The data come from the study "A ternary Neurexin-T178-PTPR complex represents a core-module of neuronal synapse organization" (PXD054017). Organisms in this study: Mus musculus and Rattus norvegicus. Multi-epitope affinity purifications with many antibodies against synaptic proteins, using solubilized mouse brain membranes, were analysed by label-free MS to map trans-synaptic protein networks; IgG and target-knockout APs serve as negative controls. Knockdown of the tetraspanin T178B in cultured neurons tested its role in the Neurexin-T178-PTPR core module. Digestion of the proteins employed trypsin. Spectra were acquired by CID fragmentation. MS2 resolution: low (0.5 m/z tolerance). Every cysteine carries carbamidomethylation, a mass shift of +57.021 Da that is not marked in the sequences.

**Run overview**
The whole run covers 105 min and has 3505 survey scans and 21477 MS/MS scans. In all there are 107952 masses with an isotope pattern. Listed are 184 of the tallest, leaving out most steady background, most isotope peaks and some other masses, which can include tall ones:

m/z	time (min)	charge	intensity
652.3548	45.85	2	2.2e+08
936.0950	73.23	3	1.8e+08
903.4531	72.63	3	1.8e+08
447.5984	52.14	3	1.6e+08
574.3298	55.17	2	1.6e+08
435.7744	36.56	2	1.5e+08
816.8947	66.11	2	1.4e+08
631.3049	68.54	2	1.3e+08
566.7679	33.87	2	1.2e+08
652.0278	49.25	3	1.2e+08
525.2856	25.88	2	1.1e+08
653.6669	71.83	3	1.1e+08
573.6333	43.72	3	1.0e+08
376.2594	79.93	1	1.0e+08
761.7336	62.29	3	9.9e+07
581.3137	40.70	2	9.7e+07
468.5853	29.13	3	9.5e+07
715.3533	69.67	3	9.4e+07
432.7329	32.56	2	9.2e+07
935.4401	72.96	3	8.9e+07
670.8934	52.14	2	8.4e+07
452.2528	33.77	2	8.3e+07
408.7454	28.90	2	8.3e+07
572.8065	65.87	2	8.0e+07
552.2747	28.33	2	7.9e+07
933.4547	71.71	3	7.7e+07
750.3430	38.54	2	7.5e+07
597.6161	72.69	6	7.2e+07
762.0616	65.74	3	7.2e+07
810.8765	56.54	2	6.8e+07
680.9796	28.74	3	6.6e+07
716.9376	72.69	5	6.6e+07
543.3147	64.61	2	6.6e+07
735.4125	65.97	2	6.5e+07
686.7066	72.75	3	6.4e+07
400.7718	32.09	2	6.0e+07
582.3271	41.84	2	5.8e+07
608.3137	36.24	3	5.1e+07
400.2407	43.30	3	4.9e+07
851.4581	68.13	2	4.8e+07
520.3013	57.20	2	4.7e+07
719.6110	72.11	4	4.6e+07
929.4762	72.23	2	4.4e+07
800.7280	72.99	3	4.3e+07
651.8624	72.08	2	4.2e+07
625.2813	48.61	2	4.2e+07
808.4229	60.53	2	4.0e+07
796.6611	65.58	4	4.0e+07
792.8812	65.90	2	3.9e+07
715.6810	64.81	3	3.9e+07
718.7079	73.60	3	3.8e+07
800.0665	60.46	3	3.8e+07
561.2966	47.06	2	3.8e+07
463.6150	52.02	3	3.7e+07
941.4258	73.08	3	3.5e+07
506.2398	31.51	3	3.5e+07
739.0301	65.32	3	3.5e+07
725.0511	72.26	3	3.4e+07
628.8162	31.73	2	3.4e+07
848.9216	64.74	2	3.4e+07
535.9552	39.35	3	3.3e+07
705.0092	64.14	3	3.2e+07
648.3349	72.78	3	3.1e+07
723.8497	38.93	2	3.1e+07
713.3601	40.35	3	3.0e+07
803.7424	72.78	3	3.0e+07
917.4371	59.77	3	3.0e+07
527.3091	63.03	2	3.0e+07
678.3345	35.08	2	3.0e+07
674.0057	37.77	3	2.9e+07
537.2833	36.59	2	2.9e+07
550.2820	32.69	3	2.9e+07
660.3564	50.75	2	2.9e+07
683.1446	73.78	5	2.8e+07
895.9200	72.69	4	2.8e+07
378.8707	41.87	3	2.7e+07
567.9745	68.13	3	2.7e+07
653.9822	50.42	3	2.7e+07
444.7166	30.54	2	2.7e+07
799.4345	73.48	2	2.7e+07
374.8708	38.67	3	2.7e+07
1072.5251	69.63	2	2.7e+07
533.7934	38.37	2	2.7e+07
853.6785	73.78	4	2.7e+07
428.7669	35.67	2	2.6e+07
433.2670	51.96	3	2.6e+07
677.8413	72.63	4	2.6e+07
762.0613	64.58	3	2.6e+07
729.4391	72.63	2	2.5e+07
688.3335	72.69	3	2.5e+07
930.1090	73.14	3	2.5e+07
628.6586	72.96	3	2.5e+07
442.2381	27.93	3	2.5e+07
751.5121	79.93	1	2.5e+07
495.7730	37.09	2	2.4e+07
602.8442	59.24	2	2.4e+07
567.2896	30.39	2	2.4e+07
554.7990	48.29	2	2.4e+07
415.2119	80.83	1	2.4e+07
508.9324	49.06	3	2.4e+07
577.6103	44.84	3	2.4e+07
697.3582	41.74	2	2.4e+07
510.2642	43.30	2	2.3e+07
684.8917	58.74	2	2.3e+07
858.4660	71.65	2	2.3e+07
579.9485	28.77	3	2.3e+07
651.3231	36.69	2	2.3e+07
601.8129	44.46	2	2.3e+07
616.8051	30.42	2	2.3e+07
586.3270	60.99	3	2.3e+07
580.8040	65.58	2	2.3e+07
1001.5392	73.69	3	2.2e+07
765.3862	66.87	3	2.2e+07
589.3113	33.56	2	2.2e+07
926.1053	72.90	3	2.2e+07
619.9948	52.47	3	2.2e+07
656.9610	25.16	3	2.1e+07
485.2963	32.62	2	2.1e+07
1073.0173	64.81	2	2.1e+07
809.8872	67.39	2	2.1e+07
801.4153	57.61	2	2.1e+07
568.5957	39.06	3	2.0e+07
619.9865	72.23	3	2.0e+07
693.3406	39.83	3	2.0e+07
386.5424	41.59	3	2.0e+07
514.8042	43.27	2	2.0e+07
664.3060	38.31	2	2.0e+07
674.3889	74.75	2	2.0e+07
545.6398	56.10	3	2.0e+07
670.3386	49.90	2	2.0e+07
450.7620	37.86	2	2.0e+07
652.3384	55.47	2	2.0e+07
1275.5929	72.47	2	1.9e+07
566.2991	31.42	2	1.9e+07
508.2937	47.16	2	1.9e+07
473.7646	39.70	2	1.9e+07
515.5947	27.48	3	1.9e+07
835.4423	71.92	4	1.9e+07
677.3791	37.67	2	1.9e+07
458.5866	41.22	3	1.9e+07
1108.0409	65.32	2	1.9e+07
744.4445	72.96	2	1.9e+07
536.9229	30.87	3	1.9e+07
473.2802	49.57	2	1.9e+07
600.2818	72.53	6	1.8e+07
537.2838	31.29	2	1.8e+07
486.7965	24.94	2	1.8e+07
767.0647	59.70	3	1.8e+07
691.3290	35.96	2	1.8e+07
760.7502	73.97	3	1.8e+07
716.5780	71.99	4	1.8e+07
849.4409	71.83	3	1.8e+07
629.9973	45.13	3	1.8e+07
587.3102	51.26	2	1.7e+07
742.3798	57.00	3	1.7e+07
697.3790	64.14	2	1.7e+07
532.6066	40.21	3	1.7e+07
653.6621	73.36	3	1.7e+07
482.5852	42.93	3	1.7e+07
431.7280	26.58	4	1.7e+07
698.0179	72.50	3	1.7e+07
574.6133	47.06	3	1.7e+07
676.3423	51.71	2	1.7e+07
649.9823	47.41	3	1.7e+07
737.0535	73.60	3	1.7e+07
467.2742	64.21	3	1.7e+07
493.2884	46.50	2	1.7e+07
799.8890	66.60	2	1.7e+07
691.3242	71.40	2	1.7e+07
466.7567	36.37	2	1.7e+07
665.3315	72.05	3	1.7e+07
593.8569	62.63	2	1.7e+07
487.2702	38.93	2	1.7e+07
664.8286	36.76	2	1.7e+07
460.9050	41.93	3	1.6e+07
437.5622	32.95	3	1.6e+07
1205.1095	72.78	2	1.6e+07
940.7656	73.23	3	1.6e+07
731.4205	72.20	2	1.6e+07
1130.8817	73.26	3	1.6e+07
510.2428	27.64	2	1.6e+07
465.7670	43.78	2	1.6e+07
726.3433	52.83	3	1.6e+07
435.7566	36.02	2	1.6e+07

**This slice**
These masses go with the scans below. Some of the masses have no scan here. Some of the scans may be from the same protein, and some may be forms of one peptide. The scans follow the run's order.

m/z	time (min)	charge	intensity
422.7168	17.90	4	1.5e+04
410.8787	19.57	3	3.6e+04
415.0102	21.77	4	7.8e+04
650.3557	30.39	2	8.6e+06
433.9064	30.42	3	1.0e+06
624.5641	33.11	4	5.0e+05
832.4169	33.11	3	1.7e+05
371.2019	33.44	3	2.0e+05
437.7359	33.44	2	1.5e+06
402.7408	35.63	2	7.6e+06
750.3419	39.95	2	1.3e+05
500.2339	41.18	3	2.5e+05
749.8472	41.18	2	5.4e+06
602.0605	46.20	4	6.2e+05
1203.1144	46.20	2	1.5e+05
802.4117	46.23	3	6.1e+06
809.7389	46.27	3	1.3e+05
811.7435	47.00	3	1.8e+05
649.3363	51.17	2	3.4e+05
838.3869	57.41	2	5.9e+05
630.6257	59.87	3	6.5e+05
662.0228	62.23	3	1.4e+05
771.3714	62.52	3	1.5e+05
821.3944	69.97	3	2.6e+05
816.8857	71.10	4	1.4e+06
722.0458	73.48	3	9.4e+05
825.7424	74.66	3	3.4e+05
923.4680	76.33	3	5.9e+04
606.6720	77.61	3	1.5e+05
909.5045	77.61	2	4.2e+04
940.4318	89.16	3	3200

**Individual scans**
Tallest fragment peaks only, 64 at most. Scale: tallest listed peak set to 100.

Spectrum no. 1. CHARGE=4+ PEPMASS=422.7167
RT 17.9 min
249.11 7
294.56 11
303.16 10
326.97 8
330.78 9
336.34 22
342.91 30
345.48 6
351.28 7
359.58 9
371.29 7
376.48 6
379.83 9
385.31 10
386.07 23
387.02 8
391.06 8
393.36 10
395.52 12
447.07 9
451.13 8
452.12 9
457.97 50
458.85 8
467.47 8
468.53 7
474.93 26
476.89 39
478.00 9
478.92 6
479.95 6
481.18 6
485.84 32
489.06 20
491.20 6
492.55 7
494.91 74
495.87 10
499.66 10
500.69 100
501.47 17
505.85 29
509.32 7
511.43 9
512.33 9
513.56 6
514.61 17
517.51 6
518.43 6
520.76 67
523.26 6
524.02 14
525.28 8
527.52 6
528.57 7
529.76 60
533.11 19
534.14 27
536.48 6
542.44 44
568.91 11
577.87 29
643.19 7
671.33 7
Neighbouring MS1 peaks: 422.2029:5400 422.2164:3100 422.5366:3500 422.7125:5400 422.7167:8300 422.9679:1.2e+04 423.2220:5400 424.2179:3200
Matched peaks:
y6	671.33
y9++	485.84
y10++	542.44
y14+++	520.76
b5++	303.16
b9++	509.32
b2-NH3	249.11
y5 or b4	534.14
y11++ or b10++	577.87
Candidate: KHHMAIEAVHSNASR (0.99)
Protein: Family with sequence similarity 184, member A (Fam184a, E9PW83, Mus musculus)

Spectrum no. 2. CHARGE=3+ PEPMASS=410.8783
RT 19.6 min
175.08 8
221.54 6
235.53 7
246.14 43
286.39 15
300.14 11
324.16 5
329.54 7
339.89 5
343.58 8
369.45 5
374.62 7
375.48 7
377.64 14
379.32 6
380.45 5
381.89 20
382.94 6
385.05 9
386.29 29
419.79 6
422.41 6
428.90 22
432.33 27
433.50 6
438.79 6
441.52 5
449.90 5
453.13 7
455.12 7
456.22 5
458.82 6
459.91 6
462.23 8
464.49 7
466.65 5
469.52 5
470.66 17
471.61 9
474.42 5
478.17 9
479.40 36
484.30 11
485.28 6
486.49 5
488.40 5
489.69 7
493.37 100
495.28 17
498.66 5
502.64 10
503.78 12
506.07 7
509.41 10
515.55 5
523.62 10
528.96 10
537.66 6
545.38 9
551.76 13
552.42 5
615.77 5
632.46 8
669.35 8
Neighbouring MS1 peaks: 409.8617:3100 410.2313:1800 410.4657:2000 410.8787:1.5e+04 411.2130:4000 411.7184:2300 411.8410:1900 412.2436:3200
Matched peaks:
y1	175.08
y2	246.14
y4	432.33
y5	545.38
y6	632.46
b4++	300.14
b7++	428.90
b7+++	286.39
b8++	493.37
b9++	528.96
b8-H2O++	484.30
y4 13C	433.50
Candidate: [Formyl]-RREESLGEAR (0.85)
Protein: Spectrin beta chain, non-erythrocytic 2 (Sptbn2, Q9QWN8, Rattus norvegicus)

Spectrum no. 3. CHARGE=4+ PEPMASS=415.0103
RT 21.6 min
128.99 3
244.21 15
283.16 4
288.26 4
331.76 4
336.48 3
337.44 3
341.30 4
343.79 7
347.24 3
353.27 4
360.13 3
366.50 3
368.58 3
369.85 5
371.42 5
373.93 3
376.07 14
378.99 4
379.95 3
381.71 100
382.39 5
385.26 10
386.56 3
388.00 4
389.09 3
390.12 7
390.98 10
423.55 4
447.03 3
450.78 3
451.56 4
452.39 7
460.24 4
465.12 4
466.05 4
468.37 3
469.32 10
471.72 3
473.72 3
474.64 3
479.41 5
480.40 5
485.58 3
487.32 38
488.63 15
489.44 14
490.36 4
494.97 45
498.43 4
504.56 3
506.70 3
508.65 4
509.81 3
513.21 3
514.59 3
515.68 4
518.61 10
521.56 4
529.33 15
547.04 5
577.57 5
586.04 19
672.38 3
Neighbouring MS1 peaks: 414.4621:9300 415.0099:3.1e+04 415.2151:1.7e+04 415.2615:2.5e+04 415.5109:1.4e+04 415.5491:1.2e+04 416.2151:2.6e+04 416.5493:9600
Matched peaks:
y5	487.32
y5++	244.21
b4	468.37
b10++	529.33
b11++	586.04
y5-H2O	469.32
Candidate: NKKPPPAKPVIPTAAK (0.99)
Protein: Glycine receptor subunit beta (Glrb, P48168, Mus musculus)

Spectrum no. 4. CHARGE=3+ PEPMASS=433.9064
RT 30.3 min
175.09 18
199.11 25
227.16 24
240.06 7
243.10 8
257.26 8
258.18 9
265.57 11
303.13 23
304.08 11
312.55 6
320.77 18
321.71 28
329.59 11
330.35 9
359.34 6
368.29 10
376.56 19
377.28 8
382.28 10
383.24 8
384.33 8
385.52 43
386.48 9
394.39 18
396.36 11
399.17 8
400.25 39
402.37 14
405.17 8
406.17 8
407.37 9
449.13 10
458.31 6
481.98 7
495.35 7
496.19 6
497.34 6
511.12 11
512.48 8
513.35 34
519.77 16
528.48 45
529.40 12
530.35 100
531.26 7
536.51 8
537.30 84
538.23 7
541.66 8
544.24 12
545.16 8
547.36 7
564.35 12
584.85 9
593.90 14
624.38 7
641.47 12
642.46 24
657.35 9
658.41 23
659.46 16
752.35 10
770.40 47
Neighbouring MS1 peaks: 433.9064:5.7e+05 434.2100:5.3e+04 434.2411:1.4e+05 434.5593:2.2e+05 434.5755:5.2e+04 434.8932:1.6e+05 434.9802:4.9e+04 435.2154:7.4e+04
Matched peaks:
y1	175.09
y2	303.13
y4	530.35
y5	658.41
y5++	329.59
y6++	394.39
y7++	458.31
y9++	537.30
y10++	593.90
b2	227.16
b5	513.35
b5++	257.26
b6	642.46
b6++	321.71
b7	770.40
y3-NH3	400.25
y9-H2O++	528.48
b5-H2O	495.35
b6-H2O	624.38
y4 13C	531.26
Candidate: IIGTQEQLNQR (0.99)
Protein: Spectrin beta chain, non-erythrocytic 2 (Sptbn2, Q9QWN8, Rattus norvegicus)

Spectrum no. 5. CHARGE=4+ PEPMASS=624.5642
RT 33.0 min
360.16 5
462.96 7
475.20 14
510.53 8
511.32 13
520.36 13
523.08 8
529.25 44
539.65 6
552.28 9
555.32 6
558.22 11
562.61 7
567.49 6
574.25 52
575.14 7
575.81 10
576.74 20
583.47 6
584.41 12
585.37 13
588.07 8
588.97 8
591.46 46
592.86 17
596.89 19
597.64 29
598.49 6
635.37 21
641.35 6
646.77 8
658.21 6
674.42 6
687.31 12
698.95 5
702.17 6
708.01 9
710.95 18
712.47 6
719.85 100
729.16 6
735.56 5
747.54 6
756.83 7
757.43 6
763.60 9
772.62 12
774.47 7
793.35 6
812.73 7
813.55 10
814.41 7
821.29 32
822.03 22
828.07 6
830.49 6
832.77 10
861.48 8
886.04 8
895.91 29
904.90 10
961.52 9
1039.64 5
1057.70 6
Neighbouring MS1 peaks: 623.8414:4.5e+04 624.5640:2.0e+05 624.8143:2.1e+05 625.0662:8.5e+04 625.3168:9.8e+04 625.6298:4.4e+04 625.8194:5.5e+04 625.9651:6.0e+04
Matched peaks:
y3	360.16
y4	475.20
y5	574.25
y6	687.31
y10++	529.25
b9++	511.32
b10++	576.74
b13++	719.85
b15++	832.77
b16++	861.48
b17++	904.90
b18++	961.52
y11-H2O++	584.41
b13-H2O++	710.95
b17-H2O++	895.91
y5 13C	575.14
Candidate: RKQPPTSEPMASQPEGSLVDGQR (0.99)
Protein: Spectrin beta chain, non-erythrocytic 2 (Sptbn2, Q9QWN8, Rattus norvegicus)

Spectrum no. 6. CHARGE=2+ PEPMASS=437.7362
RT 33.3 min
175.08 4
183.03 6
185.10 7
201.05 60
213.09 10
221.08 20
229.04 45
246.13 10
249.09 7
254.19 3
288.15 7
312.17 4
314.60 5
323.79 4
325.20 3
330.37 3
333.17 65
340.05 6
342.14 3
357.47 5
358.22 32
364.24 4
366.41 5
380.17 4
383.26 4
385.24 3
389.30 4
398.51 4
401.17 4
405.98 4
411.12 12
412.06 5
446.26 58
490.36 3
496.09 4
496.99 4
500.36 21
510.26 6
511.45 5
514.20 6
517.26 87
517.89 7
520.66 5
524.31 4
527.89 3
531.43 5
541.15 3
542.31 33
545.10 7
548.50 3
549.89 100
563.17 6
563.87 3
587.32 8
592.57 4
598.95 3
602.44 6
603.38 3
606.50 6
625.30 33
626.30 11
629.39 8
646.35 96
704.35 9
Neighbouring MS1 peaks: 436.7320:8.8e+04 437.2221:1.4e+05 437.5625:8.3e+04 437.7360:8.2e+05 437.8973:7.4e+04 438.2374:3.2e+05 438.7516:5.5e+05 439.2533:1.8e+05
Matched peaks:
y1	175.08
y2	246.13
y3	333.17
y4	446.26
y5	517.26
y6	646.35
b2	229.04
b3	358.22
b5	542.31
y5-NH3	500.36
b3-H2O	340.05
b4-H2O	411.12
b5-H2O	524.31
a2	201.05
b4-H2O 13C	412.06
Candidate: DLEAISAR (0.99)
Protein: Spectrin beta chain, non-erythrocytic 2 (Sptbn2, Q9QWN8, Rattus norvegicus)

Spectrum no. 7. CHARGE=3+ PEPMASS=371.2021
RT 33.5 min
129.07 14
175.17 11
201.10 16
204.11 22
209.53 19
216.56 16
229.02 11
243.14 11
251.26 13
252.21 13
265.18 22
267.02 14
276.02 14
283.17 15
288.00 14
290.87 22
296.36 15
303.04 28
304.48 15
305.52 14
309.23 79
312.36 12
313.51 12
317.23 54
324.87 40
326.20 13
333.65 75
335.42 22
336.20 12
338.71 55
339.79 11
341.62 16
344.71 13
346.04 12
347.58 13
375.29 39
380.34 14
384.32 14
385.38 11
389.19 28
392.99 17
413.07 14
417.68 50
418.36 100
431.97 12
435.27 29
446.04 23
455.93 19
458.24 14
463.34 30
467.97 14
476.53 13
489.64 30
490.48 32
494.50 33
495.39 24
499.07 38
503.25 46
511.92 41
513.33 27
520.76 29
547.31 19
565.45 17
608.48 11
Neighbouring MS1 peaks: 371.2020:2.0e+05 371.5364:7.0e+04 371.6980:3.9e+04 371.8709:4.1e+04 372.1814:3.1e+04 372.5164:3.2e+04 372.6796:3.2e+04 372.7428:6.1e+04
Matched peaks:
y2	204.11
y3	317.23
y4	418.36
y5	565.45
y5++	283.17
y7++	375.29
y10++	520.76
b6	547.31
Candidate: APHGPSFTIGK (0.99)
Protein: Glutamate receptor ionotropic, NMDA 2A (Grin2a, P35436, Mus musculus)

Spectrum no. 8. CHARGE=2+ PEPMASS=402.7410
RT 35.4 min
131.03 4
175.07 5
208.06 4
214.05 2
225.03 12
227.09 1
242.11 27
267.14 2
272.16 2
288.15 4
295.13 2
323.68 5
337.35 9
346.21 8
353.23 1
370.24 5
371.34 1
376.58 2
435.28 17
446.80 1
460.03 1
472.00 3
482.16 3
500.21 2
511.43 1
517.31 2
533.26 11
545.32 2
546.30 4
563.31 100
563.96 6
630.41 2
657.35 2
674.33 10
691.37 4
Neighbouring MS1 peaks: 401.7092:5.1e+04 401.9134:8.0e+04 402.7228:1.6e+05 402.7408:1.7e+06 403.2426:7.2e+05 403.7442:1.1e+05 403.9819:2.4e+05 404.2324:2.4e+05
Matched peaks:
y1	175.07
y2	288.15
y5	563.31
y6	691.37
y6++	346.21
b2	242.11
b5	517.31
y5-NH3	546.30
y6-NH3	674.33
y6-H2O++	337.35
b2-NH3	225.03
Candidate: LKMSGLR (0.55); LQAFLGR (0.20)
The fragments do not clearly separate these candidates.
Protein: Ribosomal protein S6 kinase alpha-5 (Rps6ka5, Q8C050, Mus musculus), if the peptide is right

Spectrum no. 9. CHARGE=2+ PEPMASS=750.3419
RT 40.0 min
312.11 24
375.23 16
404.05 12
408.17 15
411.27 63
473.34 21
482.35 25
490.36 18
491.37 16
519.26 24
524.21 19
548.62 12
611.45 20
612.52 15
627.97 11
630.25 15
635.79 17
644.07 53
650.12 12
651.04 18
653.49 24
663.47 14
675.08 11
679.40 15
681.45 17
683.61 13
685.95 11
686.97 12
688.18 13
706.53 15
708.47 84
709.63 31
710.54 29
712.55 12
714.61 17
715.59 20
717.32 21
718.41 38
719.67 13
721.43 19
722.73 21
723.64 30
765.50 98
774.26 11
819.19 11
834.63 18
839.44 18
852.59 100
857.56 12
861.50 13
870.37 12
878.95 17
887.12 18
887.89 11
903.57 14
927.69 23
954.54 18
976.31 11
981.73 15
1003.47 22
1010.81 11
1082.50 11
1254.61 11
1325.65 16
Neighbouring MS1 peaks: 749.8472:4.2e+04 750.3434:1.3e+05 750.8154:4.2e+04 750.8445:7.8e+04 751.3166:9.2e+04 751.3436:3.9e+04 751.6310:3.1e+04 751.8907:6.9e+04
Matched peaks:
y3	375.23
y4	490.36
y5	653.49
y7	839.44
y8	954.54
b11	1254.61
b12	1325.65
y4-NH3	473.34
y7-H2O++	411.27
Candidate: MLTAQ[Deamidated]DVSYDEAR (0.25); MLTAQDVSYDEAR as its M+1 isotope (0.20)
Either deamidation, or the instrument picked a heavier isotope.
Protein: Spectrin beta chain, non-erythrocytic 2 (Sptbn2, Q9QWN8, Rattus norvegicus), if the peptide is right

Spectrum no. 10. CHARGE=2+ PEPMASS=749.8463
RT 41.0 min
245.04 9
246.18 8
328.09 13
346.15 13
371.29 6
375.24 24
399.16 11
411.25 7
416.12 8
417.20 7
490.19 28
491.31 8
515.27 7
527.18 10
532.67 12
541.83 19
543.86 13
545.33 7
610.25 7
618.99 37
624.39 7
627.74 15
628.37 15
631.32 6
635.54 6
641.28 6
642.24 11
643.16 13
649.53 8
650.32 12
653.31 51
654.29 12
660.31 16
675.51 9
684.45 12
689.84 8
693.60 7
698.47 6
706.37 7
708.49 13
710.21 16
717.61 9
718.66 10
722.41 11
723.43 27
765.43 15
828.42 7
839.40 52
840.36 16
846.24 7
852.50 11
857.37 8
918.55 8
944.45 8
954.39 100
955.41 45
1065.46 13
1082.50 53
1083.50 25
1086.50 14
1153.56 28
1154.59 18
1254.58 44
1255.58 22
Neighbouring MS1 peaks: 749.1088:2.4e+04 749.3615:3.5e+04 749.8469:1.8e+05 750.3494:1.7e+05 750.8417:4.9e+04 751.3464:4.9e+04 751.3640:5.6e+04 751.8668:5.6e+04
Matched peaks:
y2	246.18
y3	375.24
y4	490.19
y5	653.31
y7	839.40
y8	954.39
y9	1082.50
y9++	541.83
y10	1153.56
y11	1254.58
y11++	627.74
y12++	684.45
b2	245.04
b3	346.15
b4	417.20
b5	545.33
b6	660.31
y7-H2O++	411.25
y9-NH3	1065.46
y11-H2O++	618.99
y12-H2O++	675.51
b3-H2O	328.09
b4-H2O	399.16
b5-H2O	527.18
b6-H2O	642.24
b8-H2O	828.42
y4 13C	491.31
y5 13C	654.29
y7 13C	840.36
y8 13C	955.41
y9 13C	1083.50
y10 13C	1154.59
y11 13C	1255.58
Candidate: MLTAQDVSYDEAR (0.99)
Protein: Spectrin beta chain, non-erythrocytic 2 (Sptbn2, Q9QWN8, Rattus norvegicus)

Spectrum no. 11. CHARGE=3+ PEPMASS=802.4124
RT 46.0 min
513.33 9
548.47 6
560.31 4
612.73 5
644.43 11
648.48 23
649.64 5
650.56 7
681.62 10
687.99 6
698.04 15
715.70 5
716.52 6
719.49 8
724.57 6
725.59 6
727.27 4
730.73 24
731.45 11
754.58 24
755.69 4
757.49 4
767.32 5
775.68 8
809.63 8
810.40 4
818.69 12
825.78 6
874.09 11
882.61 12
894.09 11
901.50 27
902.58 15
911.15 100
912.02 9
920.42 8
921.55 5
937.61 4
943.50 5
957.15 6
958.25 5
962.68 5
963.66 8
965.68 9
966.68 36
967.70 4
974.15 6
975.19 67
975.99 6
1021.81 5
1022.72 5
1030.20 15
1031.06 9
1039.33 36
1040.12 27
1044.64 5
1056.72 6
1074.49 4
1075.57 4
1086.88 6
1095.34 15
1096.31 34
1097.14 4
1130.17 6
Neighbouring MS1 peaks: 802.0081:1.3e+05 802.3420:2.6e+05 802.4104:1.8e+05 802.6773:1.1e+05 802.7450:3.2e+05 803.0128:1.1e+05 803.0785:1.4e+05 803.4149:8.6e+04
Matched peaks:
y9	901.50
y11	1095.34
y11++	548.47
y13++	648.48
y14++	698.04
y15++	754.58
y16++	818.69
y17++	882.61
y18++	911.15
y19++	975.19
y20++	1039.33
y21++	1096.31
y9 13C	902.58
Candidate: LTLEQGQQLVAEGHPGANQASTR (0.99)
Protein: Spectrin beta chain, non-erythrocytic 2 (Sptbn2, Q9QWN8, Rattus norvegicus)

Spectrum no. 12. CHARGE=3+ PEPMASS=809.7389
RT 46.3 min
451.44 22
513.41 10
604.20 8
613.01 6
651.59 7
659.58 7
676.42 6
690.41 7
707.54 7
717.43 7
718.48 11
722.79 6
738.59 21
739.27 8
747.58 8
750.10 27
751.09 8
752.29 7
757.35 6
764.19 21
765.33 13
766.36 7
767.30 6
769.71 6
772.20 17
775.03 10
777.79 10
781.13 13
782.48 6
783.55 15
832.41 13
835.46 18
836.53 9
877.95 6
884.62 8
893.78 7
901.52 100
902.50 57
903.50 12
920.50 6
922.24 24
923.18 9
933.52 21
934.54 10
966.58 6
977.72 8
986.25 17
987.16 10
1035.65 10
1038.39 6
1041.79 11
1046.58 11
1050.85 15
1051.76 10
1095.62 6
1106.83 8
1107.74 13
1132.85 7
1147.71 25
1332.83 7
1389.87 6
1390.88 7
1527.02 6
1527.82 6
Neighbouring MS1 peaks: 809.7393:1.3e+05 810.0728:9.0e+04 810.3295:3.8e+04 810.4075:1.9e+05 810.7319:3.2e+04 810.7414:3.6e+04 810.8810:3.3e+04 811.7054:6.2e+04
Matched peaks: none made
Candidate: unknown

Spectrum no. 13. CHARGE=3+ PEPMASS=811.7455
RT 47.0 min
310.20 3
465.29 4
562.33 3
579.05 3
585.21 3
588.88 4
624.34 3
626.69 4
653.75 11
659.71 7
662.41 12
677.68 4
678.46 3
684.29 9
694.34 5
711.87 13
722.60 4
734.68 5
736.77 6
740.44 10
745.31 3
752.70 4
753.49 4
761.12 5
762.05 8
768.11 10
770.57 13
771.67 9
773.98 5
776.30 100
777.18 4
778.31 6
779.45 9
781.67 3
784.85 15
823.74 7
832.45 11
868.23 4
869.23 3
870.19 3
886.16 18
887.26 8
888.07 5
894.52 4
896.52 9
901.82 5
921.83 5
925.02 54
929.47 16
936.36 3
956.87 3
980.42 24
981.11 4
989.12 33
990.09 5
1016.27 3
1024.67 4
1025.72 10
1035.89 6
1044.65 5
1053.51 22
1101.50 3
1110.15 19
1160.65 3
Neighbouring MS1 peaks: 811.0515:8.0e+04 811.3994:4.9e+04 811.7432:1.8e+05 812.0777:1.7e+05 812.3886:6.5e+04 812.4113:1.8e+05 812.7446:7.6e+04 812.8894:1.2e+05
Matched peaks: none made
Candidate: no confident match

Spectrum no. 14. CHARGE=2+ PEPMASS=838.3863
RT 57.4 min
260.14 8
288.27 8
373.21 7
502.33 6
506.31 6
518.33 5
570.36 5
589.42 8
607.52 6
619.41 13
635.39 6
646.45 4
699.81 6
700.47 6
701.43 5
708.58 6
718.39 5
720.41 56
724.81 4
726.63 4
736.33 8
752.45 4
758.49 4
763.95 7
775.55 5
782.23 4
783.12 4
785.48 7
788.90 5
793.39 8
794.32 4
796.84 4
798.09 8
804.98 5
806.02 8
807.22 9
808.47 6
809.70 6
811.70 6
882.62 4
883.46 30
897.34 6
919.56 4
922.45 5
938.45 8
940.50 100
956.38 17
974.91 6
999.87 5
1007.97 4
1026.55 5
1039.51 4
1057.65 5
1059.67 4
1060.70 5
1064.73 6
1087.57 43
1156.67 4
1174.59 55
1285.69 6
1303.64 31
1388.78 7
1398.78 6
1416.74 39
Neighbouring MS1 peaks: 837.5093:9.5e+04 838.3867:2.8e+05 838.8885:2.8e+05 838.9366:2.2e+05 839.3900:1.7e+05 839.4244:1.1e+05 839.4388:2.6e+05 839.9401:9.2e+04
Matched peaks:
y2	288.27
y4	518.33
y5	619.41
y6	720.41
y7	883.46
y8	940.50
y9	1087.57
y10	1174.59
y11	1303.64
y12	1416.74
b2	260.14
b3	373.21
b4	502.33
b5	589.42
b6	736.33
b7	793.39
b8	956.38
b9	1057.65
y8-H2O	922.45
y10-H2O	1156.67
y11-H2O	1285.69
y12-H2O	1398.78
b6-H2O	718.39
b7-H2O	775.55
b8-H2O	938.45
b9-H2O	1039.51
b7 13C	794.32
Candidate: MQLESFGYTTDDLR (0.99)
Protein: Glycine receptor subunit beta (Glrb, P48168, Mus musculus)

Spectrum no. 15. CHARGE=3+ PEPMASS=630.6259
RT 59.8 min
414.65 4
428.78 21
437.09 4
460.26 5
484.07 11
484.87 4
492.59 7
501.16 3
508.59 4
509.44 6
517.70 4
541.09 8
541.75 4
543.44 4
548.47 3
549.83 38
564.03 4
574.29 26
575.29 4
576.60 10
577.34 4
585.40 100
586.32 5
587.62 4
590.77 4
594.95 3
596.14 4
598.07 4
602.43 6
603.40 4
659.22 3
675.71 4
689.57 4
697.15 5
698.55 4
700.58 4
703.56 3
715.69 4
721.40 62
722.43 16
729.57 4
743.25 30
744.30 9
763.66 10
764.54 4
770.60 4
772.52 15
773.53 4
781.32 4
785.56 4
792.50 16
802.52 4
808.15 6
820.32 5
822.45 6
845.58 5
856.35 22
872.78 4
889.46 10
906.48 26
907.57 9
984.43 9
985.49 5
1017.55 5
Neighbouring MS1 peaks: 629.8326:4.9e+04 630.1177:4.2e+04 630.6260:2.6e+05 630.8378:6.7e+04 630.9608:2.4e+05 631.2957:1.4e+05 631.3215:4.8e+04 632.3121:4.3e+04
Matched peaks:
y4	460.26
y5	574.29
y6	721.40
y7	792.50
y8	906.48
b6	743.25
b7	856.35
b7++	428.78
b8	984.43
b9++	549.83
b10++	585.40
y8-NH3	889.46
b13++ or y13-H2O++	772.52
y5 13C	575.29
y6 13C	722.43
b6 13C	744.30
y8 13C	907.57
b8 13C	985.49
Candidate: CN[Ammonia-loss]AHYNLQNAFNLAEK (0.60); CNAHYN[Ammonia-loss]LQNAFNLAEK (0.10)
Positional isomers that this scan does not fully resolve.
Protein: Spectrin beta chain, non-erythrocytic 2 (Sptbn2, Q9QWN8, Rattus norvegicus), if the peptide is right

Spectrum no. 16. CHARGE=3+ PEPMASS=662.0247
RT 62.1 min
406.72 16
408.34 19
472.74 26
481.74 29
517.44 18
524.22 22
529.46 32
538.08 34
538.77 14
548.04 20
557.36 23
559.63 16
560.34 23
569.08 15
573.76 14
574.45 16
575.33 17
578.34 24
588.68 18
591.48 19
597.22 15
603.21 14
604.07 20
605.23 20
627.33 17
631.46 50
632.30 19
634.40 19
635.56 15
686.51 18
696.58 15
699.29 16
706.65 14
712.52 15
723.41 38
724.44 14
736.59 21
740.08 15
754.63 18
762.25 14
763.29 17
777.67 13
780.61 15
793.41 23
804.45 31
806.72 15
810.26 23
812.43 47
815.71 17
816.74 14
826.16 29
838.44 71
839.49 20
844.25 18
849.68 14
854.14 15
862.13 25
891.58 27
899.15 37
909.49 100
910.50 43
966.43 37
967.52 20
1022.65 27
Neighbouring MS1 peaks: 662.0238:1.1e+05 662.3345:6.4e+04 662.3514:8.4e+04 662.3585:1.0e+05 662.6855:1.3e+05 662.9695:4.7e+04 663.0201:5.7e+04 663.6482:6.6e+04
Matched peaks:
y5	560.34
y6	723.41
y7	838.44
y8	909.49
y9	1022.65
b5	634.40
b7	891.58
b8++	481.74
b10++	573.76
b11++	631.46
b14++	812.43
b9-H2O++	529.46
y6 13C	724.44
y7 13C	839.49
y8 13C	910.50
Candidate: K[Formyl]HQVLEQALADYAQTIK (0.45); [Formyl]-KHQVLEQALADYAQTIK (0.30)
Positional isomers that this scan does not fully resolve.
Protein: Spectrin beta chain, non-erythrocytic 2 (Sptbn2, Q9QWN8, Rattus norvegicus), if the peptide is right

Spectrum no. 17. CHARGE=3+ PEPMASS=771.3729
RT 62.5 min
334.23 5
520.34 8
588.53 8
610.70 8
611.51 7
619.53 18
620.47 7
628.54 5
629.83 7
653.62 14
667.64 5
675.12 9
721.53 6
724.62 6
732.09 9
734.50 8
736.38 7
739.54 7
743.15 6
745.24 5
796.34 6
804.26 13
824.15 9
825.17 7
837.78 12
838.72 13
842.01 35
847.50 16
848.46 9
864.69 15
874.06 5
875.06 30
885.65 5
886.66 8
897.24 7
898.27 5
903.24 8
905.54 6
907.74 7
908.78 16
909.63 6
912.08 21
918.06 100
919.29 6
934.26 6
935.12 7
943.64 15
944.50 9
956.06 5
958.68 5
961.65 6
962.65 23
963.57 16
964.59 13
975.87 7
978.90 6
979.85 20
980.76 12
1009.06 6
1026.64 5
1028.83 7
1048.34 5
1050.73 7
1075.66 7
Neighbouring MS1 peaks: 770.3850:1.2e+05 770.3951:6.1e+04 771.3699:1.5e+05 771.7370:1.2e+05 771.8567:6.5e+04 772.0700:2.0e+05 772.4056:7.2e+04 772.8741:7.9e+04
Matched peaks:
y4	520.34
y5	619.53
y7	885.65
y11++	675.12
y14++	864.69
y16++	943.64
b15++	847.50
b15-H2O++ or b15-NH3++	838.72
y5 13C	620.47
Candidate: [Formyl]-EVVAASHELGQDYEHVTMLR (0.80)
Protein: Spectrin beta chain, non-erythrocytic 2 (Sptbn2, Q9QWN8, Rattus norvegicus), if the peptide is right

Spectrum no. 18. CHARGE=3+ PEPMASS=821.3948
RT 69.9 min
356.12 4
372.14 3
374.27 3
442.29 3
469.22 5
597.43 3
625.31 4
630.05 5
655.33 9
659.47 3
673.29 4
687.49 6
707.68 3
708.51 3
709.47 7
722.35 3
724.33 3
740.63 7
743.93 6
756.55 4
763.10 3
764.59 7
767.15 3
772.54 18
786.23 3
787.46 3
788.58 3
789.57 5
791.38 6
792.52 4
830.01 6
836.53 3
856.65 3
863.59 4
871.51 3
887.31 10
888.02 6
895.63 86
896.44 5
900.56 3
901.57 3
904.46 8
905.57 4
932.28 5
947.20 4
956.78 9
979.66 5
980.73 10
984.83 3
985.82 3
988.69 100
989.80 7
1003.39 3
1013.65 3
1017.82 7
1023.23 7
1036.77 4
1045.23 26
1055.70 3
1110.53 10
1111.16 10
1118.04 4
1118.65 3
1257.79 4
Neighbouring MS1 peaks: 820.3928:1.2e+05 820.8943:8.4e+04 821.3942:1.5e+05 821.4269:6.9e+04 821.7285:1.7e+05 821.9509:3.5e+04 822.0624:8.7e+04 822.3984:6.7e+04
Matched peaks:
y6	756.55
y7	871.51
y11++	687.49
y12++	743.93
y13++	772.54
y14++	830.01
y15++	895.63
y16++	988.69
y17++	1045.23
y18++	1110.53
b3	374.27
b5	673.29
b3-H2O	356.12
b4-H2O	469.22
b5-H2O	655.33
Candidate: ELMLWMDGINLQM[Oxidation]DAQERPR (0.99)
Protein: Spectrin beta chain, non-erythrocytic 2 (Sptbn2, Q9QWN8, Rattus norvegicus)

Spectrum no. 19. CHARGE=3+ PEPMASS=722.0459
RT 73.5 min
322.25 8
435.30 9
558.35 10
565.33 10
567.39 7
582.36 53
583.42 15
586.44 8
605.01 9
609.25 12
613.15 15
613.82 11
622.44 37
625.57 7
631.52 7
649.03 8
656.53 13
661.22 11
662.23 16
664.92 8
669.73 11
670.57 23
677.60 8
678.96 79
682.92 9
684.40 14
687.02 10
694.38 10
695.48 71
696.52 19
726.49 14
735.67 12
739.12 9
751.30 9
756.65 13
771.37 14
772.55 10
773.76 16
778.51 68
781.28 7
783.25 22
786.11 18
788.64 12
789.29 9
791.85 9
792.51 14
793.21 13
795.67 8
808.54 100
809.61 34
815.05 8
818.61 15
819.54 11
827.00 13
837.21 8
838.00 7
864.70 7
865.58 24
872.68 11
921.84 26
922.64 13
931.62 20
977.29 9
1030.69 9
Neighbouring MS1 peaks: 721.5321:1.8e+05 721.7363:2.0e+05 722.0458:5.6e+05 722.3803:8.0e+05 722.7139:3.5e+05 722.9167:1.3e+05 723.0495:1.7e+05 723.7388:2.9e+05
Matched peaks:
y2	322.25
y3	435.30
y4	582.36
y5	695.48
y6	808.54
y15+++	631.52
b7	771.37
b11++	622.44
b12++	678.96
b13++	735.67
b14++	791.85
b15++	865.58
b13-H2O++	726.49
b10++ or y4-NH3	565.33
y4 13C	583.42
y5 13C	696.52
y6 13C	809.61
Candidate: SANFHDVTQENILLFIFR (0.99)
Protein: Glycine receptor subunit beta (Glrb, P48168, Mus musculus)

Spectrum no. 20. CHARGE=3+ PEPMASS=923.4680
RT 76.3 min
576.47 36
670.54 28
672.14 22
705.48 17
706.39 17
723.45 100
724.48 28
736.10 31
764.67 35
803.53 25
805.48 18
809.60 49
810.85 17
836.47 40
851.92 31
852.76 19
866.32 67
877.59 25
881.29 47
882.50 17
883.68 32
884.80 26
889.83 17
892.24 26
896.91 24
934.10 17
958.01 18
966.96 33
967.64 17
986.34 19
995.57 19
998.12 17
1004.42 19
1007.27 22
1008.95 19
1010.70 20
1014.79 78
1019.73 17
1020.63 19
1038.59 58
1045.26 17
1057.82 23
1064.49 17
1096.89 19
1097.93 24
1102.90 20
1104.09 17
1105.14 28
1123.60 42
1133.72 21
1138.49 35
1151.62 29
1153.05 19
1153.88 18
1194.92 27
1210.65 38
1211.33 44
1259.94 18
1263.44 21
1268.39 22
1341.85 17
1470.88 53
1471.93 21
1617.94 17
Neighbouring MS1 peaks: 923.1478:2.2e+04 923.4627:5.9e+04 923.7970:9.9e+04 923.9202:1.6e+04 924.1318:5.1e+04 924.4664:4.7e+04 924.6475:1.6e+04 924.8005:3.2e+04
Matched peaks:
y6	723.45
y7	836.47
y9	1038.59
y10	1151.62
b11	1123.60
b13	1341.85
b14	1470.88
b14++	736.10
b15	1617.94
b15++	809.60
b16++	866.32
b18++	966.96
b22++	1210.65
b23++	1268.39
b18-H2O++	958.01
b19-H2O++	1014.79
y5 or y10++	576.47
y12-H2O++ or y6-H2O	705.48
y6 13C	724.48
b14 13C	1471.93
Candidate: LGDSPSPQVLEFAEFIDSLFNLDSK (0.90)
Protein: Diacylglycerol lipase-alpha (Dagla, Q6WQJ1, Mus musculus)

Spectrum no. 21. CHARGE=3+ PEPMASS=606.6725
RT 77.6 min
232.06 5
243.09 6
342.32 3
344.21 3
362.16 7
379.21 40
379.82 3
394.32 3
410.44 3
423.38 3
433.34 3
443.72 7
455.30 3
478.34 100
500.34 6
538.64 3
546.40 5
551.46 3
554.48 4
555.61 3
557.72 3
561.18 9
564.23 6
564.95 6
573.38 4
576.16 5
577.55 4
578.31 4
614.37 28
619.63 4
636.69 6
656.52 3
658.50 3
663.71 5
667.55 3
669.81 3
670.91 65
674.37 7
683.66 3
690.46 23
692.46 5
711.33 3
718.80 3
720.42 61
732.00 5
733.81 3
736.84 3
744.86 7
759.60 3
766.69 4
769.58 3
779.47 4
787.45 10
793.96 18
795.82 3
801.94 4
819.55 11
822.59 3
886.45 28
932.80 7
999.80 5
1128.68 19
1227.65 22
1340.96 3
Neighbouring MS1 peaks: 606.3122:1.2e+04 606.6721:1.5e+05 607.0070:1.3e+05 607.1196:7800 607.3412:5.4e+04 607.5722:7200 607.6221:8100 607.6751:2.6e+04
Matched peaks:
y3	379.21
y4	478.34
y6	690.46
y7	819.55
y7++	410.44
b3	433.34
b4	546.40
b5	674.37
b6	787.45
b7	886.45
b8++	500.34
b9	1128.68
b10	1227.65
b10++	614.37
b11++	670.91
b12++	720.42
b13++	793.96
b14++	822.59
Candidate: MDWLQLVLEVLVFGR (0.99)
Protein: Spectrin beta chain, non-erythrocytic 2 (Sptbn2, Q9QWN8, Rattus norvegicus)

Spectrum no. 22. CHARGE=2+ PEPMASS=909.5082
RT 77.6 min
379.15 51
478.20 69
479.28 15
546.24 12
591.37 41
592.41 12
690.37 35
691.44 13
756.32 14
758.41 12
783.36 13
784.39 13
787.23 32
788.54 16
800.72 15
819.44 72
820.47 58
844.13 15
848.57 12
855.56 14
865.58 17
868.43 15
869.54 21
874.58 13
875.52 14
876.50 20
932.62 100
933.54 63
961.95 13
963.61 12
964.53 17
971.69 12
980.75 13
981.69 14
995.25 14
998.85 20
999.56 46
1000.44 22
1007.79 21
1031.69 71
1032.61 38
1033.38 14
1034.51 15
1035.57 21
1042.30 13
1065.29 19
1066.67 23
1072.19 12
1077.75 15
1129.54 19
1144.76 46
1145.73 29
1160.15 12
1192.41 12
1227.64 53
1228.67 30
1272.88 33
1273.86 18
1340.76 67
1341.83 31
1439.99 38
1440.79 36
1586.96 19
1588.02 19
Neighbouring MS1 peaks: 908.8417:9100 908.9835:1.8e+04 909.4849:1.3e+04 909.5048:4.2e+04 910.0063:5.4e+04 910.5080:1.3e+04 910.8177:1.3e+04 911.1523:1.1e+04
The same neutral mass as scan 21, at another charge and at about the same time. Shared peaks include that scan's b4, b6, b10, y3, y4, y6 and y7.
Matched peaks:
y3	379.15
y4	478.20
y5	591.37
y6	690.37
y7	819.44
y8	932.62
y9	1031.69
y10	1144.76
y11	1272.88
y14++	844.13
b4	546.24
b6	787.23
b8	999.56
b10	1227.64
b11	1340.76
b12	1439.99
b13	1586.96
b7-H2O	868.43
b7-NH3	869.54
y4 13C	479.28
y5 13C	592.41
y6 13C	691.44
y8 13C	933.54
b8 13C	1000.44
y9 13C	1032.61
y10 13C	1145.73
b10 13C	1228.67
y11 13C	1273.86
b11 13C	1341.83
b12 13C	1440.79
b13 13C	1588.02
Candidate: MDWLQLVLEVLVFGR (0.99)
Protein: Spectrin beta chain, non-erythrocytic 2 (Sptbn2, Q9QWN8, Rattus norvegicus)

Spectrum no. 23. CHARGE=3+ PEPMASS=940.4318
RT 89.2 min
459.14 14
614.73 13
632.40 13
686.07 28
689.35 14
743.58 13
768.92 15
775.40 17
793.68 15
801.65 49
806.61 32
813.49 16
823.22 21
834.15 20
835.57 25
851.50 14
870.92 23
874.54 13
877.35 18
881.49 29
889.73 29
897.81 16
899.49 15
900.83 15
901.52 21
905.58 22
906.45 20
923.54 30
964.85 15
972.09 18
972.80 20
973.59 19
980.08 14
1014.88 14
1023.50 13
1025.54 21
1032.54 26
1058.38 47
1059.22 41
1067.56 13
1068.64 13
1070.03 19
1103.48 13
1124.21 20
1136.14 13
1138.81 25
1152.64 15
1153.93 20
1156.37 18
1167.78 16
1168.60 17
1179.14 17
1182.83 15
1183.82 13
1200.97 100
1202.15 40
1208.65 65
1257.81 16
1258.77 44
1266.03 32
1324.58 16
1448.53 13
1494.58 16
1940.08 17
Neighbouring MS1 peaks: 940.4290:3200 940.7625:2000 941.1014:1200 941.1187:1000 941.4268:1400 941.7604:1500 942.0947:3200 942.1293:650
Matched peaks: none made
Candidate: unassigned

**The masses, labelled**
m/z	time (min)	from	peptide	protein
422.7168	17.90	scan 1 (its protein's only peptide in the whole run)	KHHMAIEAVHSNASR	Fam184a (rests on one peptide)
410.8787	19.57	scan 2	[Formyl]-RREESLGEAR	Sptbn2
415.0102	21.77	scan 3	NKKPPPAKPVIPTAAK	Glrb
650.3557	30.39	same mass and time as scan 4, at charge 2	IIGTQEQLNQR	Sptbn2
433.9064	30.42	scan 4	IIGTQEQLNQR	Sptbn2
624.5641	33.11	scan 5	RKQPPTSEPMASQPEGSLVDGQR	Sptbn2
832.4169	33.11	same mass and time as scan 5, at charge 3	RKQPPTSEPMASQPEGSLVDGQR	Sptbn2
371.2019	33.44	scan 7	APHGPSFTIGK	Grin2a
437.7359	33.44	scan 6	DLEAISAR	Sptbn2
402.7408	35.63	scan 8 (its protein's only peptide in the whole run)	LKMSGLR (uncertain)	Rps6ka5, if the peptide is right (rests on one peptide)
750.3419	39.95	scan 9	MLTAQ[Deamidated]DVSYDEAR (only a guess)	Sptbn2, if the peptide is right
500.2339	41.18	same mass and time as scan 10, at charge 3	MLTAQDVSYDEAR	Sptbn2
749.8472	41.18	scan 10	MLTAQDVSYDEAR	Sptbn2
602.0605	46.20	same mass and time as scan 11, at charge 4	LTLEQGQQLVAEGHPGANQASTR	Sptbn2
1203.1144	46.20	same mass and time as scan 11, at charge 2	LTLEQGQQLVAEGHPGANQASTR	Sptbn2
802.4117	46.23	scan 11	LTLEQGQQLVAEGHPGANQASTR	Sptbn2
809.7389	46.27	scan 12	unassigned	-
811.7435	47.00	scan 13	unassigned	-
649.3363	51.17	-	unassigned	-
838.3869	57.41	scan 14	MQLESFGYTTDDLR	Glrb
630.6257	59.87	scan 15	CN[Ammonia-loss]AHYNLQNAFNLAEK (uncertain)	Sptbn2, if the peptide is right
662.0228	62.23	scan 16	K[Formyl]HQVLEQALADYAQTIK (only a guess)	Sptbn2, if the peptide is right
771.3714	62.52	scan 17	[Formyl]-EVVAASHELGQDYEHVTMLR (uncertain)	Sptbn2, if the peptide is right
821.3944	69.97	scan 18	ELMLWMDGINLQM[Oxidation]DAQERPR	Sptbn2
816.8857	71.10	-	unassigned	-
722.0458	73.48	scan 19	SANFHDVTQENILLFIFR	Glrb
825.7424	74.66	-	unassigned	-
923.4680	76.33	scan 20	LGDSPSPQVLEFAEFIDSLFNLDSK	Dagla
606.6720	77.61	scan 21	MDWLQLVLEVLVFGR	Sptbn2
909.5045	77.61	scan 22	MDWLQLVLEVLVFGR	Sptbn2
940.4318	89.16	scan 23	unassigned	-

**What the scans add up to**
- Scans 2, 4, 5, 6, 10, 11, 18, 21 and 22: 8 peptides of Spectrin beta chain, non-erythrocytic 2 (Sptbn2, Q9QWN8, Rattus norvegicus). These scans cover residues 699-721, 929-939, 1007-1014, 1056-1065, 1298-1310, 1918-1937, 2006-2020 and 2095-2117 of its 2388 residues. Scans 9, 15, 16 and 17 may belong here too.
- Scans 3, 14 and 19: 3 peptides of Glycine receptor subunit beta (Glrb, P48168, Mus musculus). These scans cover residues 150-167, 199-212 and 455-470 of its 496 residues.